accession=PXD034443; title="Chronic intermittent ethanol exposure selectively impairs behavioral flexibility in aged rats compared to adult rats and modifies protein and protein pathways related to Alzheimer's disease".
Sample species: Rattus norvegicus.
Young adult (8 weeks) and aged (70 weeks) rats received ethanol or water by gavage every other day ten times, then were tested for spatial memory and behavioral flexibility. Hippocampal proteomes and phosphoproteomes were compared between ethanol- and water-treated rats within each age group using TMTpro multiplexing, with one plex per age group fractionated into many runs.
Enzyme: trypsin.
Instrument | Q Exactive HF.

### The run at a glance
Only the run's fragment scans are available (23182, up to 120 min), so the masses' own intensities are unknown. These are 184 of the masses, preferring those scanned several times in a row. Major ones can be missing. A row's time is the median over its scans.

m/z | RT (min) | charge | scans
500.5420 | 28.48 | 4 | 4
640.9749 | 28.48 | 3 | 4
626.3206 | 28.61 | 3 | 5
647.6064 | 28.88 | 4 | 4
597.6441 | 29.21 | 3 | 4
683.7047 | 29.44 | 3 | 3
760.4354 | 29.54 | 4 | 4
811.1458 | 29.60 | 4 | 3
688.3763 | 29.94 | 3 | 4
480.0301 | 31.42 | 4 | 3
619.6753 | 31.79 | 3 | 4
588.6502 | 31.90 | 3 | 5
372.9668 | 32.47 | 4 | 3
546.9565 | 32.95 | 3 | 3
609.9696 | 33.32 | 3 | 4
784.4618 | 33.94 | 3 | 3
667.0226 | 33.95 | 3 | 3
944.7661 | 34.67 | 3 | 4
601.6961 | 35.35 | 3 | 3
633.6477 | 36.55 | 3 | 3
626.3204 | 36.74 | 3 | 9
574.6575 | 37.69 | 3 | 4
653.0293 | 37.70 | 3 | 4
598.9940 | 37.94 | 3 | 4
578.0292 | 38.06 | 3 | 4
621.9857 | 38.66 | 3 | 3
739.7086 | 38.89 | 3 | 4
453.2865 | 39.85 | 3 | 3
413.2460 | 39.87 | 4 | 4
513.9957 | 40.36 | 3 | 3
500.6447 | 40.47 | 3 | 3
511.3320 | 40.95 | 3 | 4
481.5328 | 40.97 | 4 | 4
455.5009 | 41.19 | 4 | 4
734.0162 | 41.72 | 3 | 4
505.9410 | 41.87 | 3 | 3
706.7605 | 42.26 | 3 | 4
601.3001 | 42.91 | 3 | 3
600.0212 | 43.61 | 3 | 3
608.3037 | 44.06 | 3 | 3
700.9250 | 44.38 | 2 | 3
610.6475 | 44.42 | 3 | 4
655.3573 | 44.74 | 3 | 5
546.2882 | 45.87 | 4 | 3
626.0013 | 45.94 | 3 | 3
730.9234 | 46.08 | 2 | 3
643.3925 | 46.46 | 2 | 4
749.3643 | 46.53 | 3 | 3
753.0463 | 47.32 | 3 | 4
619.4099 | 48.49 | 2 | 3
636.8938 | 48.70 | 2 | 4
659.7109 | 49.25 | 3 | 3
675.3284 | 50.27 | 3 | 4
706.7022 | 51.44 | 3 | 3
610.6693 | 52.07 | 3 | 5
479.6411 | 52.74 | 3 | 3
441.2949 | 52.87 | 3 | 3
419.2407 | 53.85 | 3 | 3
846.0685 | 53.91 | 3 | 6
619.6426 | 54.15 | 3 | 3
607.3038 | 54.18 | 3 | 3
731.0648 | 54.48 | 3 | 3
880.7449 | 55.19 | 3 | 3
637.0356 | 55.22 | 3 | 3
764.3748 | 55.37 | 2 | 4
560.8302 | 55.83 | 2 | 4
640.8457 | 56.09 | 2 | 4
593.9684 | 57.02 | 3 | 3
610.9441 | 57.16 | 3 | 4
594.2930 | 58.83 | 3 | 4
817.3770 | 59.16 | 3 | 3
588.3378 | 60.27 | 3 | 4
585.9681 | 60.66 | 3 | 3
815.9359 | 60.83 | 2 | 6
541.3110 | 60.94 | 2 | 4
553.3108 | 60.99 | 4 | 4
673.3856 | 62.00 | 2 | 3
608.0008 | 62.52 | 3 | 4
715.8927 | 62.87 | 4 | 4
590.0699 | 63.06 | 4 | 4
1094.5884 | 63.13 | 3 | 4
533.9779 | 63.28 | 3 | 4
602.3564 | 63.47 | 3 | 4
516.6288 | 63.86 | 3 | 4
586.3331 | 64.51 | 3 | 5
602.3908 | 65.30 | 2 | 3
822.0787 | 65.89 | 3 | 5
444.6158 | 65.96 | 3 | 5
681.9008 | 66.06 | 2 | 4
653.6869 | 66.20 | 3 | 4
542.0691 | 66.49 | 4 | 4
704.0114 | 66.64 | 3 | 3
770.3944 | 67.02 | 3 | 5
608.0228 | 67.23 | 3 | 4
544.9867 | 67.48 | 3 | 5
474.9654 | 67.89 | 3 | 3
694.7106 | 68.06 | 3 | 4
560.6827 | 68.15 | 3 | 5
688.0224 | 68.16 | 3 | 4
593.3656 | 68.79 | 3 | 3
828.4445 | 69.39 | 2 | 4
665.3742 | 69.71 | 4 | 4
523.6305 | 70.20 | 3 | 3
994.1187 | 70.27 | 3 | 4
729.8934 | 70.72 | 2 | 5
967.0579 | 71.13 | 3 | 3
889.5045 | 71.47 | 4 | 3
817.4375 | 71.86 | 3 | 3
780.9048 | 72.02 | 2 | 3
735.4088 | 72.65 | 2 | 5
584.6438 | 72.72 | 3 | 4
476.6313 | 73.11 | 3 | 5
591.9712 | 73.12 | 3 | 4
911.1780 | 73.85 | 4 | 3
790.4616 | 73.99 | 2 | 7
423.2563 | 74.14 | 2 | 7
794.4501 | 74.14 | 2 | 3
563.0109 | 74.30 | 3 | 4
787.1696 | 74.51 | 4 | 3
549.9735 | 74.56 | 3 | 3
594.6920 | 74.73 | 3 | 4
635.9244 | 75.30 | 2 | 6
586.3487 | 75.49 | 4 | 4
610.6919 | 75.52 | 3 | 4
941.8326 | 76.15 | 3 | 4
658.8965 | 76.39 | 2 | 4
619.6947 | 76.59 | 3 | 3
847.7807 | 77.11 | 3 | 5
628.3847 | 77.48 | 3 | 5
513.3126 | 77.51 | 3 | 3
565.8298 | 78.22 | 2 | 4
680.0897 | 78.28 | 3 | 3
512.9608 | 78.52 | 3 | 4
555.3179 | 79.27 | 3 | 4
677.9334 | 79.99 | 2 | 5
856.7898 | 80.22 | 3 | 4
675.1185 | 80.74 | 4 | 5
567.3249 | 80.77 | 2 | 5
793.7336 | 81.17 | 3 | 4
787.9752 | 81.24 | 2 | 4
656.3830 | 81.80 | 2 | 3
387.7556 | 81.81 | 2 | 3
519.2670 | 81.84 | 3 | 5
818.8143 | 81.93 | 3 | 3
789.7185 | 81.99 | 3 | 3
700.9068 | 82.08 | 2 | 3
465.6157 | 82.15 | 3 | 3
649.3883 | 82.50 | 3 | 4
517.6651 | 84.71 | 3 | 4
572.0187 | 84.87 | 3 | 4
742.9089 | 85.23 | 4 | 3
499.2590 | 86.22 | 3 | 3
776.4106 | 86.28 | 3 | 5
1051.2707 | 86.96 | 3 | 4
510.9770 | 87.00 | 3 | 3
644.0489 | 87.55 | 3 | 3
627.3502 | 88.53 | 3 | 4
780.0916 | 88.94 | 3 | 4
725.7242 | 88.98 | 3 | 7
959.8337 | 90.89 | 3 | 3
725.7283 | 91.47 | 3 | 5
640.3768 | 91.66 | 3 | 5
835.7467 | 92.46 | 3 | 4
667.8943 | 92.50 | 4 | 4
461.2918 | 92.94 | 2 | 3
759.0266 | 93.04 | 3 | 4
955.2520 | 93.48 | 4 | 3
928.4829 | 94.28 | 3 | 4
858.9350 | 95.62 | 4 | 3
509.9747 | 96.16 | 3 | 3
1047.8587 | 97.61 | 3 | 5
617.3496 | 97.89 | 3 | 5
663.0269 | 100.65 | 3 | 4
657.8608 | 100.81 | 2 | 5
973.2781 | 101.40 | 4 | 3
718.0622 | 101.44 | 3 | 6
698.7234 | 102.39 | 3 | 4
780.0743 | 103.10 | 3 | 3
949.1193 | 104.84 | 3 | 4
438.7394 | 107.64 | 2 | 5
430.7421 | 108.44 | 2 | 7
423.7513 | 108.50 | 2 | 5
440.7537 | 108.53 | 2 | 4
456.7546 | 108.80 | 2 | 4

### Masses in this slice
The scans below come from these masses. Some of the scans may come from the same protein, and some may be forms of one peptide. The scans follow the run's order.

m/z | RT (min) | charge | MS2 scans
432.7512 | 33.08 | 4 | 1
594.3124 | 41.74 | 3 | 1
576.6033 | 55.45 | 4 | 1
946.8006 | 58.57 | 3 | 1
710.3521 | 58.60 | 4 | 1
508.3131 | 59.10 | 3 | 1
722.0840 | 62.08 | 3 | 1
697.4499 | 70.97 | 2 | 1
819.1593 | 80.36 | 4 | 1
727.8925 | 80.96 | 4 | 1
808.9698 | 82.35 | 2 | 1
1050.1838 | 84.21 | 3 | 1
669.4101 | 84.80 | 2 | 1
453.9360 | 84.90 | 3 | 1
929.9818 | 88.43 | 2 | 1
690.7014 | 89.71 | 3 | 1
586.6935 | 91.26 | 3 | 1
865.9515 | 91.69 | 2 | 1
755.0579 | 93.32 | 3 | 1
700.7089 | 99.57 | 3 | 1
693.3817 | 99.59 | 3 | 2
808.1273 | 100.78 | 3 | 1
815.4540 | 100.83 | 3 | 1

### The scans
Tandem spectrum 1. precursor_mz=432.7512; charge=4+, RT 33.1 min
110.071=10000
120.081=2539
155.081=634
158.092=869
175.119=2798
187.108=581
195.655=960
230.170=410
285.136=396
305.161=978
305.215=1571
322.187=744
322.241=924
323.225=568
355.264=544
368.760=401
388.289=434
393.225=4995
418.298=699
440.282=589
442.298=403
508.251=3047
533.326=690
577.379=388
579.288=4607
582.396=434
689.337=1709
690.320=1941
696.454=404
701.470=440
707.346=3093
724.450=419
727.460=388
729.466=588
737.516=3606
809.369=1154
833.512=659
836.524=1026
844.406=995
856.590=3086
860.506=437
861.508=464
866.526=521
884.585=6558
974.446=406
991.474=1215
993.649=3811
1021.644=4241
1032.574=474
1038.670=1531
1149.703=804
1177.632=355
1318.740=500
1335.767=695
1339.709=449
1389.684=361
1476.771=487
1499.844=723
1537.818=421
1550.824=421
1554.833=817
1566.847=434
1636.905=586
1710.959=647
Interpreted peaks: y_1 +R 175.12, y_2 +F 322.19, y_3 +A 393.23, y_4 +D 508.25, y_5 +A 579.29, y_6 +Q 707.35, y_7 +H 844.41, y_8 +F 991.47, b_1 +[TMTpro]-K[TMTpro] 737.52, b_2 +F 884.59, b_3 +H 1021.64, b_4 +Q 1149.70, b_6 +AD 1335.77, y_1-NH3 158.09, y_2-NH3 305.16, y_6-H2O 689.34, y_6-NH3 690.32, y_8-NH3 974.45, b_6-NH3 1318.74, a_2 856.59, a_3 993.65, FH internal 285.14, immonium H 110.07, immonium F 120.08, tag ion 305.22
Suggested sequence: [TMTpro]-K[TMTpro]FHQADAFR - very strong, 99%

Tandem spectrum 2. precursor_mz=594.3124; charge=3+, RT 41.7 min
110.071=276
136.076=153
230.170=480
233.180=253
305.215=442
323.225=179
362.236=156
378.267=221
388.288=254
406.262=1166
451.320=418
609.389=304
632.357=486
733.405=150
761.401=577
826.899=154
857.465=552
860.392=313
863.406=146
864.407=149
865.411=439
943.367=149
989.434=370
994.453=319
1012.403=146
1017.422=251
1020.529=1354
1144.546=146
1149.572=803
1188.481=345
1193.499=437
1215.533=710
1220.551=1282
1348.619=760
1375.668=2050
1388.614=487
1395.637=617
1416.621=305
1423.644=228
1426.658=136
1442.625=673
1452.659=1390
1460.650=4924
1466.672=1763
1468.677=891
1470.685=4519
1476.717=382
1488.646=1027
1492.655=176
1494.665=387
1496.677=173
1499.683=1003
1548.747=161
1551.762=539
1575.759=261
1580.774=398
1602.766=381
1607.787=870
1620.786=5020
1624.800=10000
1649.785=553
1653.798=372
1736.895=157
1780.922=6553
Interpreted peaks: y_1 +K[TMTpro] 451.32, y_3 +SA 609.39, y_5 +PE[Cation:Na] 857.47, y_6 +Y 1020.53, y_7 +E 1149.57, y_9 +PE 1375.67, b_1 +[TMTpro]-T 406.26, b_3 +PE 632.36, b_4 +E 761.40, a_1 378.27, a_4 733.41, parent 1780.92, immonium Y 136.08, tag ion 305.22
Suggested sequence: [TMTpro]-TPEEYPESAK[TMTpro] + a sodium ion in place of a proton (+21.982 Da) (site open) - weak, 40%; another sequence or form - weak, 60%

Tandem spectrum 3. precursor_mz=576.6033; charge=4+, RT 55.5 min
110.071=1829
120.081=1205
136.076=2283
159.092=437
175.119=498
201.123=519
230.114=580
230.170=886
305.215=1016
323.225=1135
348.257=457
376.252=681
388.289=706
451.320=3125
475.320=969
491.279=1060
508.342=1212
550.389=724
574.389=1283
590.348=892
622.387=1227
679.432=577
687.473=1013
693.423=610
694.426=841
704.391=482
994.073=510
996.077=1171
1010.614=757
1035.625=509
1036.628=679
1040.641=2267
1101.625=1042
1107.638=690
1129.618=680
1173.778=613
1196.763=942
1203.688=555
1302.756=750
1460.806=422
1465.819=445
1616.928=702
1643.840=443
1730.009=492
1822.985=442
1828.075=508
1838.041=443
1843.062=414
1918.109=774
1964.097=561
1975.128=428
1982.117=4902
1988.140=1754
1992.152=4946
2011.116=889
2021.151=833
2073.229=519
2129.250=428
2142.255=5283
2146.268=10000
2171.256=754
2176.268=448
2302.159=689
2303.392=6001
Interpreted peaks: y_1 +K[TMTpro] 451.32, y_8 1616.93, y_9 +I 1730.01, b_1 +[TMTpro]-A 376.25, b_2 +V 475.32, b_3 +V 574.39, b_4 +I 687.47, b_7 +YQE[Cation:Na] 1129.62, a_1 348.26, a_7 1101.63, parent 2303.39, immonium Y 136.08, tag ion 305.22
Suggested sequence: [TMTpro]-AVVIYQEPPPK[TMTpro]K[TMTpro], carrying a sodium ion in place of a proton (+21.982 Da) at an undetermined site - weak, 40%; another sequence or form - weak, 60%

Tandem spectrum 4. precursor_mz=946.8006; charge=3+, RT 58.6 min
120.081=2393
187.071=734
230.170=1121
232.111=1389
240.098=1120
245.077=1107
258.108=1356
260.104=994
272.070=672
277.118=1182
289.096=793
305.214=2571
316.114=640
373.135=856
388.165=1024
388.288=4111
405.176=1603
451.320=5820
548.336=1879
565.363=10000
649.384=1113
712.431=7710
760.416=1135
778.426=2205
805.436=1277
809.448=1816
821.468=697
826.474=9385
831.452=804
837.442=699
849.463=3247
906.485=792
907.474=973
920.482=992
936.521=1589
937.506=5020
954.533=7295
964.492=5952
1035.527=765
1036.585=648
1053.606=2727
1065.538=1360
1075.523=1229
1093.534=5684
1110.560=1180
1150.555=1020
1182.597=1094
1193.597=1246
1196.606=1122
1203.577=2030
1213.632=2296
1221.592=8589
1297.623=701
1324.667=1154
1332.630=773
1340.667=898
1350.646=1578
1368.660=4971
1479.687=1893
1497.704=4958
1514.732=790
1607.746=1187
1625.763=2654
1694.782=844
Interpreted peaks: y_1 +K[TMTpro] 451.32, y_2 +N 565.36, y_3 +F 712.43, y_4 +N 826.47, y_5 +Q 954.53, y_6 +V 1053.61, y_7 +C[Carbamidomethyl] 1213.63, b_2 +AD 187.07, b_3 +E 316.11, b_5 +TK[TMTpro] 849.46, b_6 +D 964.49, b_7 +E 1093.53, b_8 +Q 1221.59, b_9 +F 1368.66, b_10 +E 1497.70, b_11 +Q 1625.76, y_2-NH3 548.34, y_4-NH3 809.45, y_5-NH3 937.51, y_7-NH3 1196.61, y_8-NH3 1324.67, b_5-H2O 831.45, b_7-H2O 1075.52, b_8-H2O 1203.58, b_9-H2O 1350.65, b_10-H2O 1479.69, b_11-H2O 1607.75, a_5 821.47, a_7 1065.54, a_8 1193.60, a_9 1340.67, C[Carbamidomethyl]V-CO internal 232.11, EQ-H2O internal 240.10, DE internal 245.08, EQ internal 258.11, C[Carbamidomethyl]V internal 260.10, FE internal 277.12, QC[Carbamidomethyl] internal 289.10, DEQ internal 373.14, QC[Carbamidomethyl]V internal 388.17, EQF internal 405.18, TK[TMTpro]D internal 649.38, DETK[TMTpro] internal 778.43, K[TMTpro]DEQ internal 805.44, immonium F 120.08, tag ion 305.21
Suggested sequence: ADETK[TMTpro]DEQFEQC[Carbamidomethyl]VQNFNK[TMTpro] - very strong, 99%

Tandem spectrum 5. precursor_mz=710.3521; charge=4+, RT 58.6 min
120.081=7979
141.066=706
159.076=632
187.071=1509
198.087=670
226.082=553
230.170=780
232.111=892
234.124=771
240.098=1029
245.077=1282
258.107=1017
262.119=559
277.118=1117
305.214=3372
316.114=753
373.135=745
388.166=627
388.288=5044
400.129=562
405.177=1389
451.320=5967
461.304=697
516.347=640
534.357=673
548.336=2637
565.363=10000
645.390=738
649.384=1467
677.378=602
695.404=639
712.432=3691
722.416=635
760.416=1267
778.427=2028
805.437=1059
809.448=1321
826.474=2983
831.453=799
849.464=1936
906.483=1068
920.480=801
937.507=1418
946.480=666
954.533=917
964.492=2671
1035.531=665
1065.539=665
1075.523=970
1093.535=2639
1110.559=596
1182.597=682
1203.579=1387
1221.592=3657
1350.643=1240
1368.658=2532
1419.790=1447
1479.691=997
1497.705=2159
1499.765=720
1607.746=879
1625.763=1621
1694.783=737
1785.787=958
Same neutral mass as scan 4, at another charge and at about the same time. Recurring here: that scan's b_9, b_10, b_11, y_1, y_2, y_3, y_4 and y_5.
Interpreted peaks: y_1 +K[TMTpro] 451.32, y_2 +N 565.36, y_3 +F 712.43, y_4 +N 826.47, y_5 +Q 954.53, b_2 +AD 187.07, b_3 +E 316.11, b_5 +TK[TMTpro] 849.46, b_6 +D 964.49, b_7 +E 1093.54, b_8 +Q 1221.59, b_9 +F 1368.66, b_10 +E 1497.71, b_11 +Q 1625.76, b_12 +C[Carbamidomethyl] 1785.79, y_2-NH3 548.34, y_3-NH3 695.40, y_4-NH3 809.45, y_5-NH3 937.51, b_5-H2O 831.45, b_6-H2O 946.48, b_7-H2O 1075.52, b_8-H2O 1203.58, b_9-H2O 1350.64, b_10-H2O 1479.69, b_11-H2O 1607.75, a_2 159.08, a_7 1065.54, NF-CO internal 234.12, EQ-H2O internal 240.10, DE internal 245.08, EQ internal 258.11, NF internal 262.12, FE internal 277.12, DEQ internal 373.14, QC[Carbamidomethyl]V internal 388.17, EQF internal 405.18, TK[TMTpro]-H2O internal 516.35, TK[TMTpro] internal 534.36, TK[TMTpro]D internal 649.38, K[TMTpro]DE internal 677.38, DETK[TMTpro] internal 778.43, K[TMTpro]DEQ internal 805.44, immonium F 120.08, tag ion 305.21
Suggested sequence: ADETK[TMTpro]DEQFEQC[Carbamidomethyl]VQNFNK[TMTpro] - very strong, 99%

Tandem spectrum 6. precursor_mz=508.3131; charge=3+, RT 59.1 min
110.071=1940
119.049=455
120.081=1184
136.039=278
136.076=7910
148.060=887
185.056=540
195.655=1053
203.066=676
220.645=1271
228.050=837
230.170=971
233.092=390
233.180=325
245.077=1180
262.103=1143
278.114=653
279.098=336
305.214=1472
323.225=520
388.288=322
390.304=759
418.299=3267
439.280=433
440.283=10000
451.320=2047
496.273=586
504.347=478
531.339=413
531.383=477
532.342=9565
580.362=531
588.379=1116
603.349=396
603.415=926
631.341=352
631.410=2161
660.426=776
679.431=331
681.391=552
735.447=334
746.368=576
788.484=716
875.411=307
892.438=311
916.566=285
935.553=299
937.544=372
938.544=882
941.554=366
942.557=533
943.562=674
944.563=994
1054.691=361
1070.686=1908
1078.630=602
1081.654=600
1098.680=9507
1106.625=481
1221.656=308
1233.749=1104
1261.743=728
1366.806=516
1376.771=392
Interpreted peaks: y_1 +K[TMTpro] 451.32, y_2 +H 588.38, y_3 +F 735.45, b_3 +[TMTpro]-EII 660.43, b_4 +Q 788.48, b_5 +F 935.55, immonium H 110.07, immonium F 120.08, tag ion 305.21
Suggested sequence: [TMTpro]-EIIQFHK[TMTpro] - moderate, 75%; [TMTpro]-IEIQFHK[TMTpro] - very weak, 10%

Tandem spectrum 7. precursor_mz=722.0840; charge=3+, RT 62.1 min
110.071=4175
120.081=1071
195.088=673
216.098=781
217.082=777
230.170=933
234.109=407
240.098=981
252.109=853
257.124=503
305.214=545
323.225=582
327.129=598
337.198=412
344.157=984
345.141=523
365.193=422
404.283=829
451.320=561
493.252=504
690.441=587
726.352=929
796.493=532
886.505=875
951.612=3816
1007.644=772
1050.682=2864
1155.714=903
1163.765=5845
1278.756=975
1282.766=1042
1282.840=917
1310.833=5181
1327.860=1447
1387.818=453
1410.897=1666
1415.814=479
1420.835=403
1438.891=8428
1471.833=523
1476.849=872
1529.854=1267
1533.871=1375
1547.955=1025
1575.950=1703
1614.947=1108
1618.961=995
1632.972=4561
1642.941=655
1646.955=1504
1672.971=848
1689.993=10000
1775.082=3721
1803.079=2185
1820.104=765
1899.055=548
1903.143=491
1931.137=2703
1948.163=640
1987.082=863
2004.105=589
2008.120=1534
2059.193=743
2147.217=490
Interpreted peaks: y_2 +QS 234.11, y_7 726.35, b_1 +[TMTpro]-V 404.28, b_3 +K[TMTpro]D 951.61, b_4 +V 1050.68, b_5 +L 1163.77, b_6 +F 1310.83, b_7 +Q 1438.89, b_8 +H 1575.95, b_9 +G 1632.97, b_10 +G 1689.99, b_11 +I 1803.08, b_12 +Q 1931.14, b_13 +Q 2059.19, y_2-H2O 216.10, y_2-NH3 217.08, y_3-H2O 344.16, y_3-NH3 345.14, b_10-NH3 1672.97, a_6 1282.84, a_7 1410.90, a_8 1547.96, a_11 1775.08, a_12 1903.14, HG internal 195.09, HGG internal 252.11, QQ internal 257.12, HGGI internal 365.19, immonium H 110.07, immonium F 120.08, tag ion 305.21
Suggested sequence: [TMTpro]-VK[TMTpro]DVLFQHGGIQQS - very strong, 99%

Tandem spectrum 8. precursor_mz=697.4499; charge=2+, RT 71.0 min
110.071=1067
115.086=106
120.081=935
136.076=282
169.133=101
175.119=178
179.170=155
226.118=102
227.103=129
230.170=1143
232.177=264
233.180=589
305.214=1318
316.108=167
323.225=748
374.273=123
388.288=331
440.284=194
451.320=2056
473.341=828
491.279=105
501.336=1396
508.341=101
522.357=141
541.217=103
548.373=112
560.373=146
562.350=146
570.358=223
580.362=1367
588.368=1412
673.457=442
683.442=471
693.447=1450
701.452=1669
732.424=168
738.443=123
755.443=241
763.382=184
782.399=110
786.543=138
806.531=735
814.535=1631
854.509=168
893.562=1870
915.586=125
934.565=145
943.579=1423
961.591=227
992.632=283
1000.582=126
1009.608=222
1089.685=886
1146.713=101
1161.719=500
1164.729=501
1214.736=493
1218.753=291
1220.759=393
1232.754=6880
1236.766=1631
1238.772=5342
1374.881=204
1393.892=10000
Interpreted peaks: y_1 +K[TMTpro] 451.32, y_2 +E 580.36, y_3 +L 693.45, y_4 +L 806.53, y_5 +S 893.56, y_6 +V 992.63, b_2 +[TMTpro]-PV 501.34, b_3 +S 588.37, b_4 +L 701.45, b_5 +L 814.54, b_6 +E 943.58, y_2-H2O 562.35, b_3-H2O 570.36, b_4-H2O 683.44, a_1 374.27, a_2 473.34, a_3 560.37, a_4 673.46, a_5 786.54, a_6 915.59, parent 1393.89, tag ion 305.21
Suggested sequence: [TMTpro]-PVSLLEK[TMTpro] - very strong, 99%

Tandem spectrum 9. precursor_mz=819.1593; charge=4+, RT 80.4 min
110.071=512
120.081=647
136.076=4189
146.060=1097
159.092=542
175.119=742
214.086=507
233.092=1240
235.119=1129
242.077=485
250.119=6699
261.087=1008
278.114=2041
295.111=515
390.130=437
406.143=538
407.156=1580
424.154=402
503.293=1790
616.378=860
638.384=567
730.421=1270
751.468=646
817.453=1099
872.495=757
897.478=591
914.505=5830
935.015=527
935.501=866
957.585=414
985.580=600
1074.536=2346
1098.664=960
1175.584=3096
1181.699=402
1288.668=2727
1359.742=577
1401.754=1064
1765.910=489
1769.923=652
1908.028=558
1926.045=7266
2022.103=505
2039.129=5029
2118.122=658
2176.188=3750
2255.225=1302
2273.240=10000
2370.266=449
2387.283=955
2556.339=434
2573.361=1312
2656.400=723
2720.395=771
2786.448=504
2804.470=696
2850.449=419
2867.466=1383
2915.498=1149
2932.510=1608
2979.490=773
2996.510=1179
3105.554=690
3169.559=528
Interpreted peaks: y_1 +R 175.12, y_5 503.29, y_6 +L 616.38, y_7 +N 730.42, y_8 +S 817.45, y_9 +P 914.51, y_10 +C[Carbamidomethyl] 1074.54, y_11 +T 1175.58, y_12 +L 1288.67, y_13 +I 1401.75, y_9-NH3 897.48, EFM[Oxidation]-H2O internal 406.14, EFM[Oxidation] internal 424.15, immonium H 110.07, immonium F 120.08, immonium Y 136.08, immonium W 159.09
Suggested sequence: [TMTpro]-NYEFM[Oxidation]WNPHLGYILTC[Carbamidomethyl]PSNLGTGLR - strong, 90%

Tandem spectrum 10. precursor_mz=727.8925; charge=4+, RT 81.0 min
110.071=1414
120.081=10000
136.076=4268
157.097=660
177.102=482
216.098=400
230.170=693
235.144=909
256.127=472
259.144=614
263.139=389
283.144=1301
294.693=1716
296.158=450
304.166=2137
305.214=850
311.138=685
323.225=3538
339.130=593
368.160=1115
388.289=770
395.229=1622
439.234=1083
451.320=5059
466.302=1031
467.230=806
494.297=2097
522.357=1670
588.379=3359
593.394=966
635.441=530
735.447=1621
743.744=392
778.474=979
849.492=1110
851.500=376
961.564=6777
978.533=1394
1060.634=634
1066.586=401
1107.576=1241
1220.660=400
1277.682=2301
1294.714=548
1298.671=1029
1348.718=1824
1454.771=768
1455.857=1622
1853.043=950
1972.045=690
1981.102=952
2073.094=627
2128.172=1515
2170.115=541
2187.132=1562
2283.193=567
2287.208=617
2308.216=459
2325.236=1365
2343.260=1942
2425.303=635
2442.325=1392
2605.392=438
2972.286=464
Interpreted peaks: y_1 +K[TMTpro] 451.32, y_2 +H 588.38, y_2++ 294.69, y_3 +F 735.45, y_4 +N 849.49, y_5 +E 978.53, y_6 +E 1107.58, y_7 +L 1220.66, y_8 +G 1277.68, y_9 +A 1348.72, parent++ 1454.77, NT internal 216.10, YV-CO internal 235.14, YV internal 263.14, FY-CO internal 283.14, FY internal 311.14, GFY internal 368.16, GFYV internal 467.23, immonium H 110.07, immonium F 120.08, immonium Y 136.08, tag ion 305.21
Suggested sequence: [TMTpro]-VGFYVNTFQSIAGLEENFHK[TMTpro] - strong, 90%

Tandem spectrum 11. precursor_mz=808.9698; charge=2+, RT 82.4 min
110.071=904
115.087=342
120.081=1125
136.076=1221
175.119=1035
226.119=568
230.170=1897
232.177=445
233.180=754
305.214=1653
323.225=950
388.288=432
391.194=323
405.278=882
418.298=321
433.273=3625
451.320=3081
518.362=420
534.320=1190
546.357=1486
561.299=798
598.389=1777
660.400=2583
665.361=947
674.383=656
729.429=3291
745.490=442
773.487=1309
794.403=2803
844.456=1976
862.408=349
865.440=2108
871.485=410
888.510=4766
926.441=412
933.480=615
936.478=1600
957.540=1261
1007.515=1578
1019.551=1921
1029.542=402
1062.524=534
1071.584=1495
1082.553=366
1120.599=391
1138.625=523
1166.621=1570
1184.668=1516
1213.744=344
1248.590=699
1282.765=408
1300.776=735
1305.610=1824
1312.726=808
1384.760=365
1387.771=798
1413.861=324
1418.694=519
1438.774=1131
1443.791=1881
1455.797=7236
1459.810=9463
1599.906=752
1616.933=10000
Interpreted peaks: y_1 +K[TMTpro] 451.32, y_2 +F 598.39, y_3 +M 729.43, y_4 +D 844.46, y_5 +L 957.54, y_6 +N 1071.58, y_7 +L 1184.67, b_1 +[TMTpro]-Q 433.27, b_2 +L 546.36, b_3 +N 660.40, b_4 +L 773.49, b_5 +D 888.51, b_6 +M 1019.55, b_7 +F 1166.62, b_5-NH3 871.49, a_1 405.28, a_2 518.36, a_4 745.49, a_7 1138.63, parent 1616.93, immonium F 120.08, tag ion 305.21
Suggested sequence: [TMTpro]-QLNLDMFK[TMTpro] - very strong, 99%

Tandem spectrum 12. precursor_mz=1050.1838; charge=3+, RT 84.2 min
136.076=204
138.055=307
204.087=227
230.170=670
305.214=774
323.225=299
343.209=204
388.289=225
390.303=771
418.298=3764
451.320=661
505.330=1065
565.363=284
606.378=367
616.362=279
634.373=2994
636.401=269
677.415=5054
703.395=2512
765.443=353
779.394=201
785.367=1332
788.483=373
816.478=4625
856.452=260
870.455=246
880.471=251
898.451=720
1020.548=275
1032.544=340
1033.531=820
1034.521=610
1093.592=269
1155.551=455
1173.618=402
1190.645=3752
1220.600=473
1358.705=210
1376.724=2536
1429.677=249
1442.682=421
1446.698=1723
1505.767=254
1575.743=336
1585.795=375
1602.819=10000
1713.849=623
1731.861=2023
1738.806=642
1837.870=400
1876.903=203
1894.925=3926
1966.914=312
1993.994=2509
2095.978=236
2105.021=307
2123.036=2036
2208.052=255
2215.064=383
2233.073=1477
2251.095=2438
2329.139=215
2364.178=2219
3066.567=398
Interpreted peaks: y_1 +K[TMTpro] 451.32, y_2 +N 565.36, y_3 +A 636.40, y_4 +E 765.44, y_5 +D 880.47, y_7 +GR 1093.59, y_8 +P 1190.65, y_9 +W 1376.72, y_10 +E 1505.77, y_11 +P 1602.82, y_12 +E 1731.86, y_13 +Y 1894.93, y_14 +V 1993.99, y_15 +E 2123.04, y_16 +Q 2251.10, y_17 +L 2364.18, b_1 +[TMTpro]-L 418.30, b_2 +S 505.33, b_3 +E 634.37, b_4 +C[Trioxidation] 785.37, b_5 +L 898.45, b_7 +QE 1155.55, y_8-NH3 1173.62, y_9-H2O 1358.71, y_11-NH3 1585.80, y_12-H2O 1713.85, y_13-H2O 1876.90, y_15-H2O 2105.02, y_16-H2O 2233.07, b_3-H2O 616.36, a_1 390.30, a_3 606.38, a_5 870.46, immonium Y 136.08, tag ion 305.21
Suggested sequence: [TMTpro]-LSEC[Trioxidation]LQEVYEPEWPGRDEANK[TMTpro] - strong, 90%

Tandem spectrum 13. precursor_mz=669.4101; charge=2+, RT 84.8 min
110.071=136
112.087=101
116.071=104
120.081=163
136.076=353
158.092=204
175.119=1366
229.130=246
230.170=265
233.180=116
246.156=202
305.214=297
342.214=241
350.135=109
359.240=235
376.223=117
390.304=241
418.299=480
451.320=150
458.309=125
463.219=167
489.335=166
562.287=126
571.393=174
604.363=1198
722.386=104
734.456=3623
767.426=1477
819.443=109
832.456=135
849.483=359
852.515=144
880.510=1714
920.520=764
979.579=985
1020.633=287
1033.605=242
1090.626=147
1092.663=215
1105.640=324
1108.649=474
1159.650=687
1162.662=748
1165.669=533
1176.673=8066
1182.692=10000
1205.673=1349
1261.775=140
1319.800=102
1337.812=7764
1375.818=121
Interpreted peaks: y_1 +R 175.12, y_2 +A 246.16, y_3 +L 359.24, y_4 +V 458.31, y_5 +L 571.39, y_6 +Y 734.46, y_7 +D 849.48, y_8 +A 920.52, b_1 +[TMTpro]-L 418.30, b_2 +A 489.34, b_3 +D 604.36, b_4 +Y 767.43, b_5 +L 880.51, b_6 +V 979.58, b_7 +L 1092.66, y_1-NH3 158.09, y_2-NH3 229.13, y_3-NH3 342.21, y_7-NH3 832.46, a_1 390.30, a_5 852.52, parent 1337.81, ADY internal 350.14, YLV internal 376.22, ADYL internal 463.22, immonium R-NH3 112.09, immonium Y 136.08, tag ion 305.21
Suggested sequence: [TMTpro]-LADYLVLAR - very strong, 99%

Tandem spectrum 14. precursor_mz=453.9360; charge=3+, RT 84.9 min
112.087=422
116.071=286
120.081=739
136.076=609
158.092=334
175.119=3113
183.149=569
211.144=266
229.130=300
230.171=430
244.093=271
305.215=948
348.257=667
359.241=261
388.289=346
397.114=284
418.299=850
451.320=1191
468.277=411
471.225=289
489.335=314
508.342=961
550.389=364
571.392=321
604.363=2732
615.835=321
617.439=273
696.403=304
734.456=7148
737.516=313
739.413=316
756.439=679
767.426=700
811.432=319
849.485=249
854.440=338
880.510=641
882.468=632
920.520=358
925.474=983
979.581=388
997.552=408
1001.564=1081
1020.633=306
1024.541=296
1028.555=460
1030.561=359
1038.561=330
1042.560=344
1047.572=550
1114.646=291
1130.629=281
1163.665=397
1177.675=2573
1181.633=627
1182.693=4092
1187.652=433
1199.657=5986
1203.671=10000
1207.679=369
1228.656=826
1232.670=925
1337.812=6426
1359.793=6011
Interpreted peaks: -
Suggested sequence: not identified

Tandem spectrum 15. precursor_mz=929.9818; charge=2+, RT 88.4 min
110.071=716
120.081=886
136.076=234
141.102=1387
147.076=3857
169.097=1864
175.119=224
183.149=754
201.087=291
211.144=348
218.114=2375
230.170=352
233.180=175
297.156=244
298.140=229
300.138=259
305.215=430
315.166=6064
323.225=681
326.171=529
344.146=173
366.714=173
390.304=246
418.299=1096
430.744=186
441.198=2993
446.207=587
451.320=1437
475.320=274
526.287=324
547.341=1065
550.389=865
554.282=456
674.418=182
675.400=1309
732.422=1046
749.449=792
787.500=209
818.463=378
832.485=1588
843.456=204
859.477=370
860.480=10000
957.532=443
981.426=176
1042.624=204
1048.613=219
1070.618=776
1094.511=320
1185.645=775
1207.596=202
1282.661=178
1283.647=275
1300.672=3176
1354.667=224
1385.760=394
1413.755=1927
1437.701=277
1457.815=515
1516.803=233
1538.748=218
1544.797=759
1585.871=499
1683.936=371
Interpreted peaks: y_1 +Q 147.08, y_2 +A 218.11, y_3 +P 315.17, y_4 +M 446.21, b_1 +[TMTpro]-L 418.30, b_2 +E 547.34, b_3 +Q 675.40, b_4 +G 732.42, b_5 +Q 860.48, b_6 +P 957.53, b_7 +I 1070.62, b_8 +D 1185.65, b_9 +D 1300.67, b_10 +L 1413.76, b_11 +M 1544.80, y_2-NH3 201.09, y_3-H2O 297.16, y_3-NH3 298.14, b_5-NH3 843.46, b_9-H2O 1282.66, b_9-NH3 1283.65, a_1 390.30, a_5 832.49, a_7 1042.62, a_10 1385.76, a_11 1516.80, PA-CO internal 141.10, PA internal 169.10, PI-CO internal 183.15, PI internal 211.14, MPA internal 300.14, PID internal 326.17, IDD internal 344.15, PIDD internal 441.20, PIDDL internal 554.28, tag ion 305.22
Suggested sequence: [TMTpro]-LEQGQPIDDLMPAQ - very strong, 99%

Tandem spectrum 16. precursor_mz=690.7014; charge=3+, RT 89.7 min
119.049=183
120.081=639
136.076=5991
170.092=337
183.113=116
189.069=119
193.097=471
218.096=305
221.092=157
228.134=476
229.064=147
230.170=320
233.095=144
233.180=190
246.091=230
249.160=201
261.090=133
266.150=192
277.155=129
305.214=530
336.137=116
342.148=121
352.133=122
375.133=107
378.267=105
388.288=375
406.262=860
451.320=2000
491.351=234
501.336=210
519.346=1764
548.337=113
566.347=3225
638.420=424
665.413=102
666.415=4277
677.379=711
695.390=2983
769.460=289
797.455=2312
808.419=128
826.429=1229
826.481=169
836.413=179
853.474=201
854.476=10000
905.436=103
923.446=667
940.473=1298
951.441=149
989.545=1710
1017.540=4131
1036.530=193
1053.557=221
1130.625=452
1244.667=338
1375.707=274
Interpreted peaks: y_1 +K[TMTpro] 451.32, y_2 +D 566.35, y_3 +E 695.39, y_4 +M 826.43, y_5 +N 940.47, y_6 +L 1053.56, b_1 +[TMTpro]-T 406.26, b_2 +I 519.35, b_3 +F 666.42, b_4 +M 797.46, b_5 +G 854.48, b_6 +Y 1017.54, b_7 +L 1130.63, b_8 +N 1244.67, b_9 +M 1375.71, y_2-H2O 548.34, y_3-H2O 677.38, y_4-H2O 808.42, y_5-NH3 923.45, y_6-NH3 1036.53, b_2-H2O 501.34, a_1 378.27, a_2 491.35, a_3 638.42, a_4 769.46, a_5 826.48, a_6 989.55, MG internal 189.07, GY-CO internal 193.10, NM-CO internal 218.10, GY internal 221.09, LN internal 228.13, ME-CO internal 233.10, NM internal 246.09, YL-CO internal 249.16, ME internal 261.09, YL internal 277.16, FMG internal 336.14, MGY internal 352.13, NME internal 375.13, immonium F 120.08, immonium Y 136.08, tag ion 305.21
Suggested sequence: [TMTpro]-TIFMGYLNMEDK[TMTpro] - very strong, 99%

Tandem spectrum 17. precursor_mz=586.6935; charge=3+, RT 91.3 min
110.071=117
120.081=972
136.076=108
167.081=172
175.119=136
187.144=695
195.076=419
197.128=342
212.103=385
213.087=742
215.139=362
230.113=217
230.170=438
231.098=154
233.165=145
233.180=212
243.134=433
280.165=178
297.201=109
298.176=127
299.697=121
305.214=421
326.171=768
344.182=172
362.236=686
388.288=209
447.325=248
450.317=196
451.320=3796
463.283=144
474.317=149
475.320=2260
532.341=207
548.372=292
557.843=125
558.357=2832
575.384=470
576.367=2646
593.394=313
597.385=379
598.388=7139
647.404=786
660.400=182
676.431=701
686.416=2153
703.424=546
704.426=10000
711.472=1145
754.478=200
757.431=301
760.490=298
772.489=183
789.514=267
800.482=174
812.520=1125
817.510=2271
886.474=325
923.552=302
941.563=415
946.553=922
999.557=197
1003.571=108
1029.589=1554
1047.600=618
Interpreted peaks: y_1 +K[TMTpro] 451.32, y_2 +F 598.39, y_2++ 299.70, y_3 +L 711.47, y_4 +T 812.52, y_5 +E 941.56, b_1 +[TMTpro]-G 362.24, b_2 +L 475.32, b_3 +T 576.37, b_4 +Q 704.43, b_5 +I 817.51, b_6 +E 946.55, b_7 +T 1047.60, y_5-H2O 923.55, b_3-H2O 558.36, b_4-H2O 686.42, b_5-NH3 800.48, b_7-H2O 1029.59, a_2 447.33, a_3 548.37, a_4 676.43, a_5 789.51, LT-CO internal 187.14, LT-H2O internal 197.13, TQ-H2O internal 212.10, ET-H2O internal 213.09, LT internal 215.14, TQ internal 230.11, ET internal 231.10, IE internal 243.13, IET-H2O internal 326.17, IET internal 344.18, immonium F 120.08, tag ion 305.21
Suggested sequence: [TMTpro]-GLTQIETLFK[TMTpro] - very strong, 99%

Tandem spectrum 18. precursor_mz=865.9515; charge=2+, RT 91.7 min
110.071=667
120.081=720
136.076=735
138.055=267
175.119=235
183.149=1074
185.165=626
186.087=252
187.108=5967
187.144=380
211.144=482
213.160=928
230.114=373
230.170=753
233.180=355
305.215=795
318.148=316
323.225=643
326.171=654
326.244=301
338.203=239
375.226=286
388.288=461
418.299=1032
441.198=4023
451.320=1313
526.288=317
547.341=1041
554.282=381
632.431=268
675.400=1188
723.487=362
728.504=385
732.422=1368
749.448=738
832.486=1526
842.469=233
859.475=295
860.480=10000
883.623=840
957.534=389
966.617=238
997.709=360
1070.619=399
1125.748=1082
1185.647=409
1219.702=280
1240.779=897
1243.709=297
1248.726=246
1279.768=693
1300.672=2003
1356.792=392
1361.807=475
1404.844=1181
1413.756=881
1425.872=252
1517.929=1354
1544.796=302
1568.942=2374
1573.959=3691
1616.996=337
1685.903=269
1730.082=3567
Compared with scan 15, the neutral mass is about 128.06 Da lighter. The peaks in common include scan 15's b_4, b_5, b_6, b_7, b_8, b_9, b_10 and b_11. Moved by the same mass: that scan's y_3 to 187.11 (y_2 here), y_4 to 318.15 (y_3 here).
Interpreted peaks: y_2 +PA 187.11, y_3 +M 318.15, b_1 +[TMTpro]-L 418.30, b_2 +E 547.34, b_3 +Q 675.40, b_4 +G 732.42, b_5 +Q 860.48, b_6 +P 957.53, b_7 +I 1070.62, b_8 +D 1185.65, b_9 +D 1300.67, b_10 +L 1413.76, b_11 +M 1544.80, b_5-H2O 842.47, a_5 832.49, PID internal 326.17, PIDD internal 441.20, PIDDL internal 554.28, tag ion 305.22
Suggested sequence: [TMTpro]-LEQGQPIDDLMPA - very strong, 99%

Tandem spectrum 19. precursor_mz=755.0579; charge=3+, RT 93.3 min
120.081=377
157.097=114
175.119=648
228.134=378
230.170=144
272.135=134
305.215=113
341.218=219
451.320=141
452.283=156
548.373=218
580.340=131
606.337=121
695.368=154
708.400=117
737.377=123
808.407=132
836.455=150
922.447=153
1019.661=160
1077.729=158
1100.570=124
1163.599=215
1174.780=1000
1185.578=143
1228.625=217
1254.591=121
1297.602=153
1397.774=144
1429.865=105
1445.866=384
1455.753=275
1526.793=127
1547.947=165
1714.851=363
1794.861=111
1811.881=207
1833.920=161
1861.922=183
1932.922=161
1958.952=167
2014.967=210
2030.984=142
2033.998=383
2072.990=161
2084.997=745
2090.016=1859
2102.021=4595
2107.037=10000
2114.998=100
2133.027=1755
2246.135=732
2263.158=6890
Interpreted peaks: y_1 +R 175.12, y_5 606.34, y_6 +M 737.38, y_7 +A 808.41, y_10 +QLN 1163.60, y_15 1811.88, b_1 +[TMTpro]-F 452.28, b_2 +Q 580.34, b_3 +Q 708.40, b_4 +Q 836.46, b_6 +LE[Cation:Na] 1100.57, b_7 +Q 1228.63, b_9 +LN 1455.75, b_10 +A 1526.79, b_12 +MG 1714.85, b_13 +F 1861.92, y_2-NH3 272.14, y_11-NH3 1297.60, y_15-NH3 1794.86, a_13 1833.92, parent 2263.16, immonium F 120.08, tag ion 305.22
Suggested sequence: [TMTpro]-FQQQLEQLNAMGFLNR with a sodium ion in place of a proton (+21.982 Da); the site is not settled - weak, 40%; another sequence or form - weak, 60%

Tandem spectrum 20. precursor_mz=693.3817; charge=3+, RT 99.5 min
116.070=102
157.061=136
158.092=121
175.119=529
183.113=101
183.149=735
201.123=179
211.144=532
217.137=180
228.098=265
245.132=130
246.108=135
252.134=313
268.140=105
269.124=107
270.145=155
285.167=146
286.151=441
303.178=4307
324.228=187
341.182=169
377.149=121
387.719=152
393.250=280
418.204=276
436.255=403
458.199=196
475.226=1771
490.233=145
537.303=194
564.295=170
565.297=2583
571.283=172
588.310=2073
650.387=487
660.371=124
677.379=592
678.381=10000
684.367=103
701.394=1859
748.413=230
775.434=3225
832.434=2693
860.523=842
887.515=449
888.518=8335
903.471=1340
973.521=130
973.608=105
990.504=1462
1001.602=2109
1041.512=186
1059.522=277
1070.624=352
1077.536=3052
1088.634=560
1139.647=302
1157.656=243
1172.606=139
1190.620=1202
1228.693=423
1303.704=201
Interpreted peaks: y_1 +R 175.12, y_2 +Q 303.18, y_3 +D 418.20, y_4 +G 475.23, y_5 +I 588.31, y_6 +L 701.39, y_7 +M 832.43, y_8 +A 903.47, y_9 +S 990.50, y_10 +S 1077.54, y_11 +I 1190.62, y_12 +I 1303.70, b_1 +[TMTpro]-M 436.26, b_2 +E 565.30, b_3 +L 678.38, b_4 +P 775.43, b_5 +I 888.52, b_6 +I 1001.60, b_7 +S 1088.63, y_1-NH3 158.09, y_2-H2O 285.17, y_2-NH3 286.15, y_4-NH3 458.20, y_5-NH3 571.28, y_6-NH3 684.37, y_10-H2O 1059.52, y_11-H2O 1172.61, y_14-H2O++ 748.41, b_3-H2O 660.37, b_7-H2O 1070.62, b_8-H2O 1157.66, b_9-H2O 1228.69, a_2 537.30, a_3 650.39, a_5 860.52, a_6 973.61, IS-H2O internal 183.11, LP-CO internal 183.15, IS internal 201.12, LP internal 211.14, ML-CO internal 217.14, SSA-H2O internal 228.10, ML internal 245.13, SSA internal 246.11, LPI internal 324.23, SSAM internal 377.15
Suggested sequence: [TMTpro]-MELPIISSAMLIGDQR - very strong, 99%

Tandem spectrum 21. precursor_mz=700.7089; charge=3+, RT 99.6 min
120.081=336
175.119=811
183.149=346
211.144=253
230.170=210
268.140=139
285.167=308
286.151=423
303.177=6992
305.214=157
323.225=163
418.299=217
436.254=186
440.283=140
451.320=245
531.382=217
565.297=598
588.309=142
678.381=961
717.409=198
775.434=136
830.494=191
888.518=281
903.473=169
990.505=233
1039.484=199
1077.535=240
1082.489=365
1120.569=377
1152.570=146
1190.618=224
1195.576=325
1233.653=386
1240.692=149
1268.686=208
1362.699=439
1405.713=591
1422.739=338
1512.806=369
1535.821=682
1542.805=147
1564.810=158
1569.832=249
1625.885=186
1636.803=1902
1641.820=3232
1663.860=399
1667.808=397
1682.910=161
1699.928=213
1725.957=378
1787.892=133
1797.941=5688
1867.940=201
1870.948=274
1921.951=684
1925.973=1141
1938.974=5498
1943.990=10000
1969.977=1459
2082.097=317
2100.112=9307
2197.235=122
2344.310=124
Interpreted peaks: -
Suggested sequence: unassigned

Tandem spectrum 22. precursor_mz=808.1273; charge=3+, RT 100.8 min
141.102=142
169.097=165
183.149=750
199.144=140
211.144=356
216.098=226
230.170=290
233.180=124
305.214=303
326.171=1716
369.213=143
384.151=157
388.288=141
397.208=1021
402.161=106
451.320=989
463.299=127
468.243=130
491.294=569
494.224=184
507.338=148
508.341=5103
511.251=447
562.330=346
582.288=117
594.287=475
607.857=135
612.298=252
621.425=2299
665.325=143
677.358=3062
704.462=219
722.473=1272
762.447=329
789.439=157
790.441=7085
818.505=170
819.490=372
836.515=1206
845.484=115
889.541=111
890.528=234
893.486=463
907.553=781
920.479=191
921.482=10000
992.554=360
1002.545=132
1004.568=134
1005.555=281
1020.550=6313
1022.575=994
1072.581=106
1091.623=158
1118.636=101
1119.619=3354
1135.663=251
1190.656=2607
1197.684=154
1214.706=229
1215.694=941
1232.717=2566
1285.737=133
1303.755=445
Interpreted peaks: y_1 +K[TMTpro] 451.32, y_2 +G 508.34, y_3 +L 621.43, y_4 +T 722.47, y_5 +N 836.52, y_6 +A 907.55, y_7 +D 1022.58, y_8 +L 1135.66, y_9 +P 1232.72, y_10 +A 1303.76, b_1 +[TMTpro]-W 491.29, b_2 +A 562.33, b_3 +D 677.36, b_4 +L 790.44, b_5 +M 921.48, b_6 +V 1020.55, b_7 +V 1119.62, b_8 +A 1190.66, y_4-H2O 704.46, y_5-H2O 818.51, y_5-NH3 819.49, y_6-H2O 889.54, y_6-NH3 890.53, y_7-H2O 1004.57, y_7-NH3 1005.56, y_8-NH3 1118.64, y_9-H2O 1214.71, y_9-NH3 1215.69, y_9-H2O++ 607.86, y_10-H2O 1285.74, b_6-H2O 1002.55, a_1 463.30, a_4 762.45, a_5 893.49, a_6 992.55, a_7 1091.62, AP-CO internal 141.10, AP internal 169.10, PL-CO internal 183.15, VV internal 199.14, PL internal 211.14, NT internal 216.10, PLD internal 326.17, APLD internal 397.21, DANT internal 402.16, PLDAN internal 511.25, PLDANT internal 612.30, tag ion 305.21
Suggested sequence: [TMTpro]-WADLMVVAPLDANTLGK[TMTpro] - very strong, 99%

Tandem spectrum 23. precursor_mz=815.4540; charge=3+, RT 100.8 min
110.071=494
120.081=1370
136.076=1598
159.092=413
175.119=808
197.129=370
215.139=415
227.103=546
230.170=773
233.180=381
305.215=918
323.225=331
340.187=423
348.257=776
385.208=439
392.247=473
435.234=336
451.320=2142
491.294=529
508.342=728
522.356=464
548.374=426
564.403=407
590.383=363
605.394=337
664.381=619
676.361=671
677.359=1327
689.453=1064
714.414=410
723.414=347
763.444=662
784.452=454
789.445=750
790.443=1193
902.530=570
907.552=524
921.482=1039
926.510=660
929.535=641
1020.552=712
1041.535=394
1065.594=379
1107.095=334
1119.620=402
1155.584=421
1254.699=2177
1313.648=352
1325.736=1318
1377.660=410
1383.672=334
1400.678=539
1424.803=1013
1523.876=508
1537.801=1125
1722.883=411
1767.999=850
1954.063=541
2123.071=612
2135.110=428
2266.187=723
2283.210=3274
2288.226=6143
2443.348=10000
Relative to scan 22, this peptide measures about 21.98 Da heavier. Recurring here: that scan's b_3, b_4, b_5, b_6, b_7, y_1, y_2 and y_6. Shifted by that mass: scan 22's y_9 to 1254.70, y_10 to 1325.74.
Interpreted peaks: y_1 +K[TMTpro] 451.32, y_2 +G 508.34, y_6 907.55, y_9 +PLD[Cation:Na] 1254.70, y_10 +A 1325.74, y_11 +V 1424.80, y_12 +V 1523.88, y_14 +LM 1768.00, y_16 +AD 1954.06, b_1 +[TMTpro]-W 491.29, b_3 +AD 677.36, b_4 +L 790.44, b_5 +M 921.48, b_6 +V 1020.55, b_7 +V 1119.62, b_11 1537.80, b_13 +AN 1722.88, immonium W 159.09, tag ion 305.22
Suggested sequence: [TMTpro]-WADLMVVAPLDANTLGK[TMTpro], carrying a sodium ion in place of a proton (+21.982 Da) at an undetermined site - strong, 90%

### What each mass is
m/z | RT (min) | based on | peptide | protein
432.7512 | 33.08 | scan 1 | [TMTpro]-K[TMTpro]FHQADAFR | Clvs1
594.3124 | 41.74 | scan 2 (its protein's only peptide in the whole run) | [TMTpro]-TPEEYPESAK[TMTpro] and a sodium ion in place of a proton (+21.982 Da), position not fixed by the fragments (only a guess) | Ddah1, if the peptide is right (rests on one peptide)
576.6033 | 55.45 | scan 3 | [TMTpro]-AVVIYQEPPPK[TMTpro]K[TMTpro] plus a sodium ion in place of a proton (+21.982 Da), site not determined (only a guess) | Acsbg1, if the peptide is right
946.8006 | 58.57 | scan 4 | ADETK[TMTpro]DEQFEQC[Carbamidomethyl]VQNFNK[TMTpro] | Bin1
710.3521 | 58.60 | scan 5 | ADETK[TMTpro]DEQFEQC[Carbamidomethyl]VQNFNK[TMTpro] | Bin1
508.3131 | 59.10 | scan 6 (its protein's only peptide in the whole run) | [TMTpro]-EIIQFHK[TMTpro] (uncertain) | Ccdc39, if the peptide is right (rests on one peptide)
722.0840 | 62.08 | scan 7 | [TMTpro]-VK[TMTpro]DVLFQHGGIQQS | Ppcdc
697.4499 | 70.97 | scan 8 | [TMTpro]-PVSLLEK[TMTpro] | Bin1
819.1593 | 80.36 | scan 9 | [TMTpro]-NYEFM[Oxidation]WNPHLGYILTC[Carbamidomethyl]PSNLGTGLR | Ckb
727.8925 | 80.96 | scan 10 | [TMTpro]-VGFYVNTFQSIAGLEENFHK[TMTpro] | Bin1
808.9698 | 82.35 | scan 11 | [TMTpro]-QLNLDMFK[TMTpro] | Clvs1
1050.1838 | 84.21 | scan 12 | [TMTpro]-LSEC[Trioxidation]LQEVYEPEWPGRDEANK[TMTpro] | Bin1
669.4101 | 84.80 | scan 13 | [TMTpro]-LADYLVLAR | Acsbg1
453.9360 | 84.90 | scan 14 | no label | -
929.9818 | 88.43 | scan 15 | [TMTpro]-LEQGQPIDDLMPAQ | Ckb
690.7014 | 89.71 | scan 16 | [TMTpro]-TIFMGYLNMEDK[TMTpro] | Acsbg1
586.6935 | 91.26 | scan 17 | [TMTpro]-GLTQIETLFK[TMTpro] | Ckb
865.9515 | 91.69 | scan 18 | [TMTpro]-LEQGQPIDDLMPA | Ckb
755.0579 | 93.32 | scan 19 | [TMTpro]-FQQQLEQLNAMGFLNR and a sodium ion in place of a proton (+21.982 Da), position not fixed by the fragments (only a guess) | Ubqln2, if the peptide is right
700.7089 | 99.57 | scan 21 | no label | -
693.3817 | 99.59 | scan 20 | [TMTpro]-MELPIISSAMLIGDQR | Acsbg1
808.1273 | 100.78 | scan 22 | [TMTpro]-WADLMVVAPLDANTLGK[TMTpro] | Ppcdc
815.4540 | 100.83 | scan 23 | [TMTpro]-WADLMVVAPLDANTLGK[TMTpro] plus a sodium ion in place of a proton (+21.982 Da), site not determined | Ppcdc

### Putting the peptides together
- Scans 1 and 11: 2 peptides of Clavesin-1 (Clvs1, A6JFQ6). These scans cover residues 84-92 and 102-109 of its 354 residues.
- Scans 4, 5, 8, 10 and 12: 4 peptides of Myc box-dependent-interacting protein 1 (Bin1, O08839). These scans cover residues 36-53, 82-102, 174-180 and 235-254 of its 588 residues.
- Scans 7, 22 and 23: 2 peptides of Phosphopantothenoylcysteine decarboxylase (Ppcdc, A0A8I6A6H7). These scans cover residues 151-167 and 248-261 of its 261 residues.
- Scans 9, 15, 17 and 18: 4 peptides of Creatine kinase B-type (Ckb, P07335). These scans cover residues 256-265, 268-292 and 367-380 of its 381 residues.
- Scans 13, 16 and 20: 3 peptides of Long-chain-fatty-acid--CoA ligase ACSBG1 (Acsbg1, Q924N5). These scans cover residues 424-432, 521-532 and 586-601 of its 721 residues. Scan 3 may belong here too.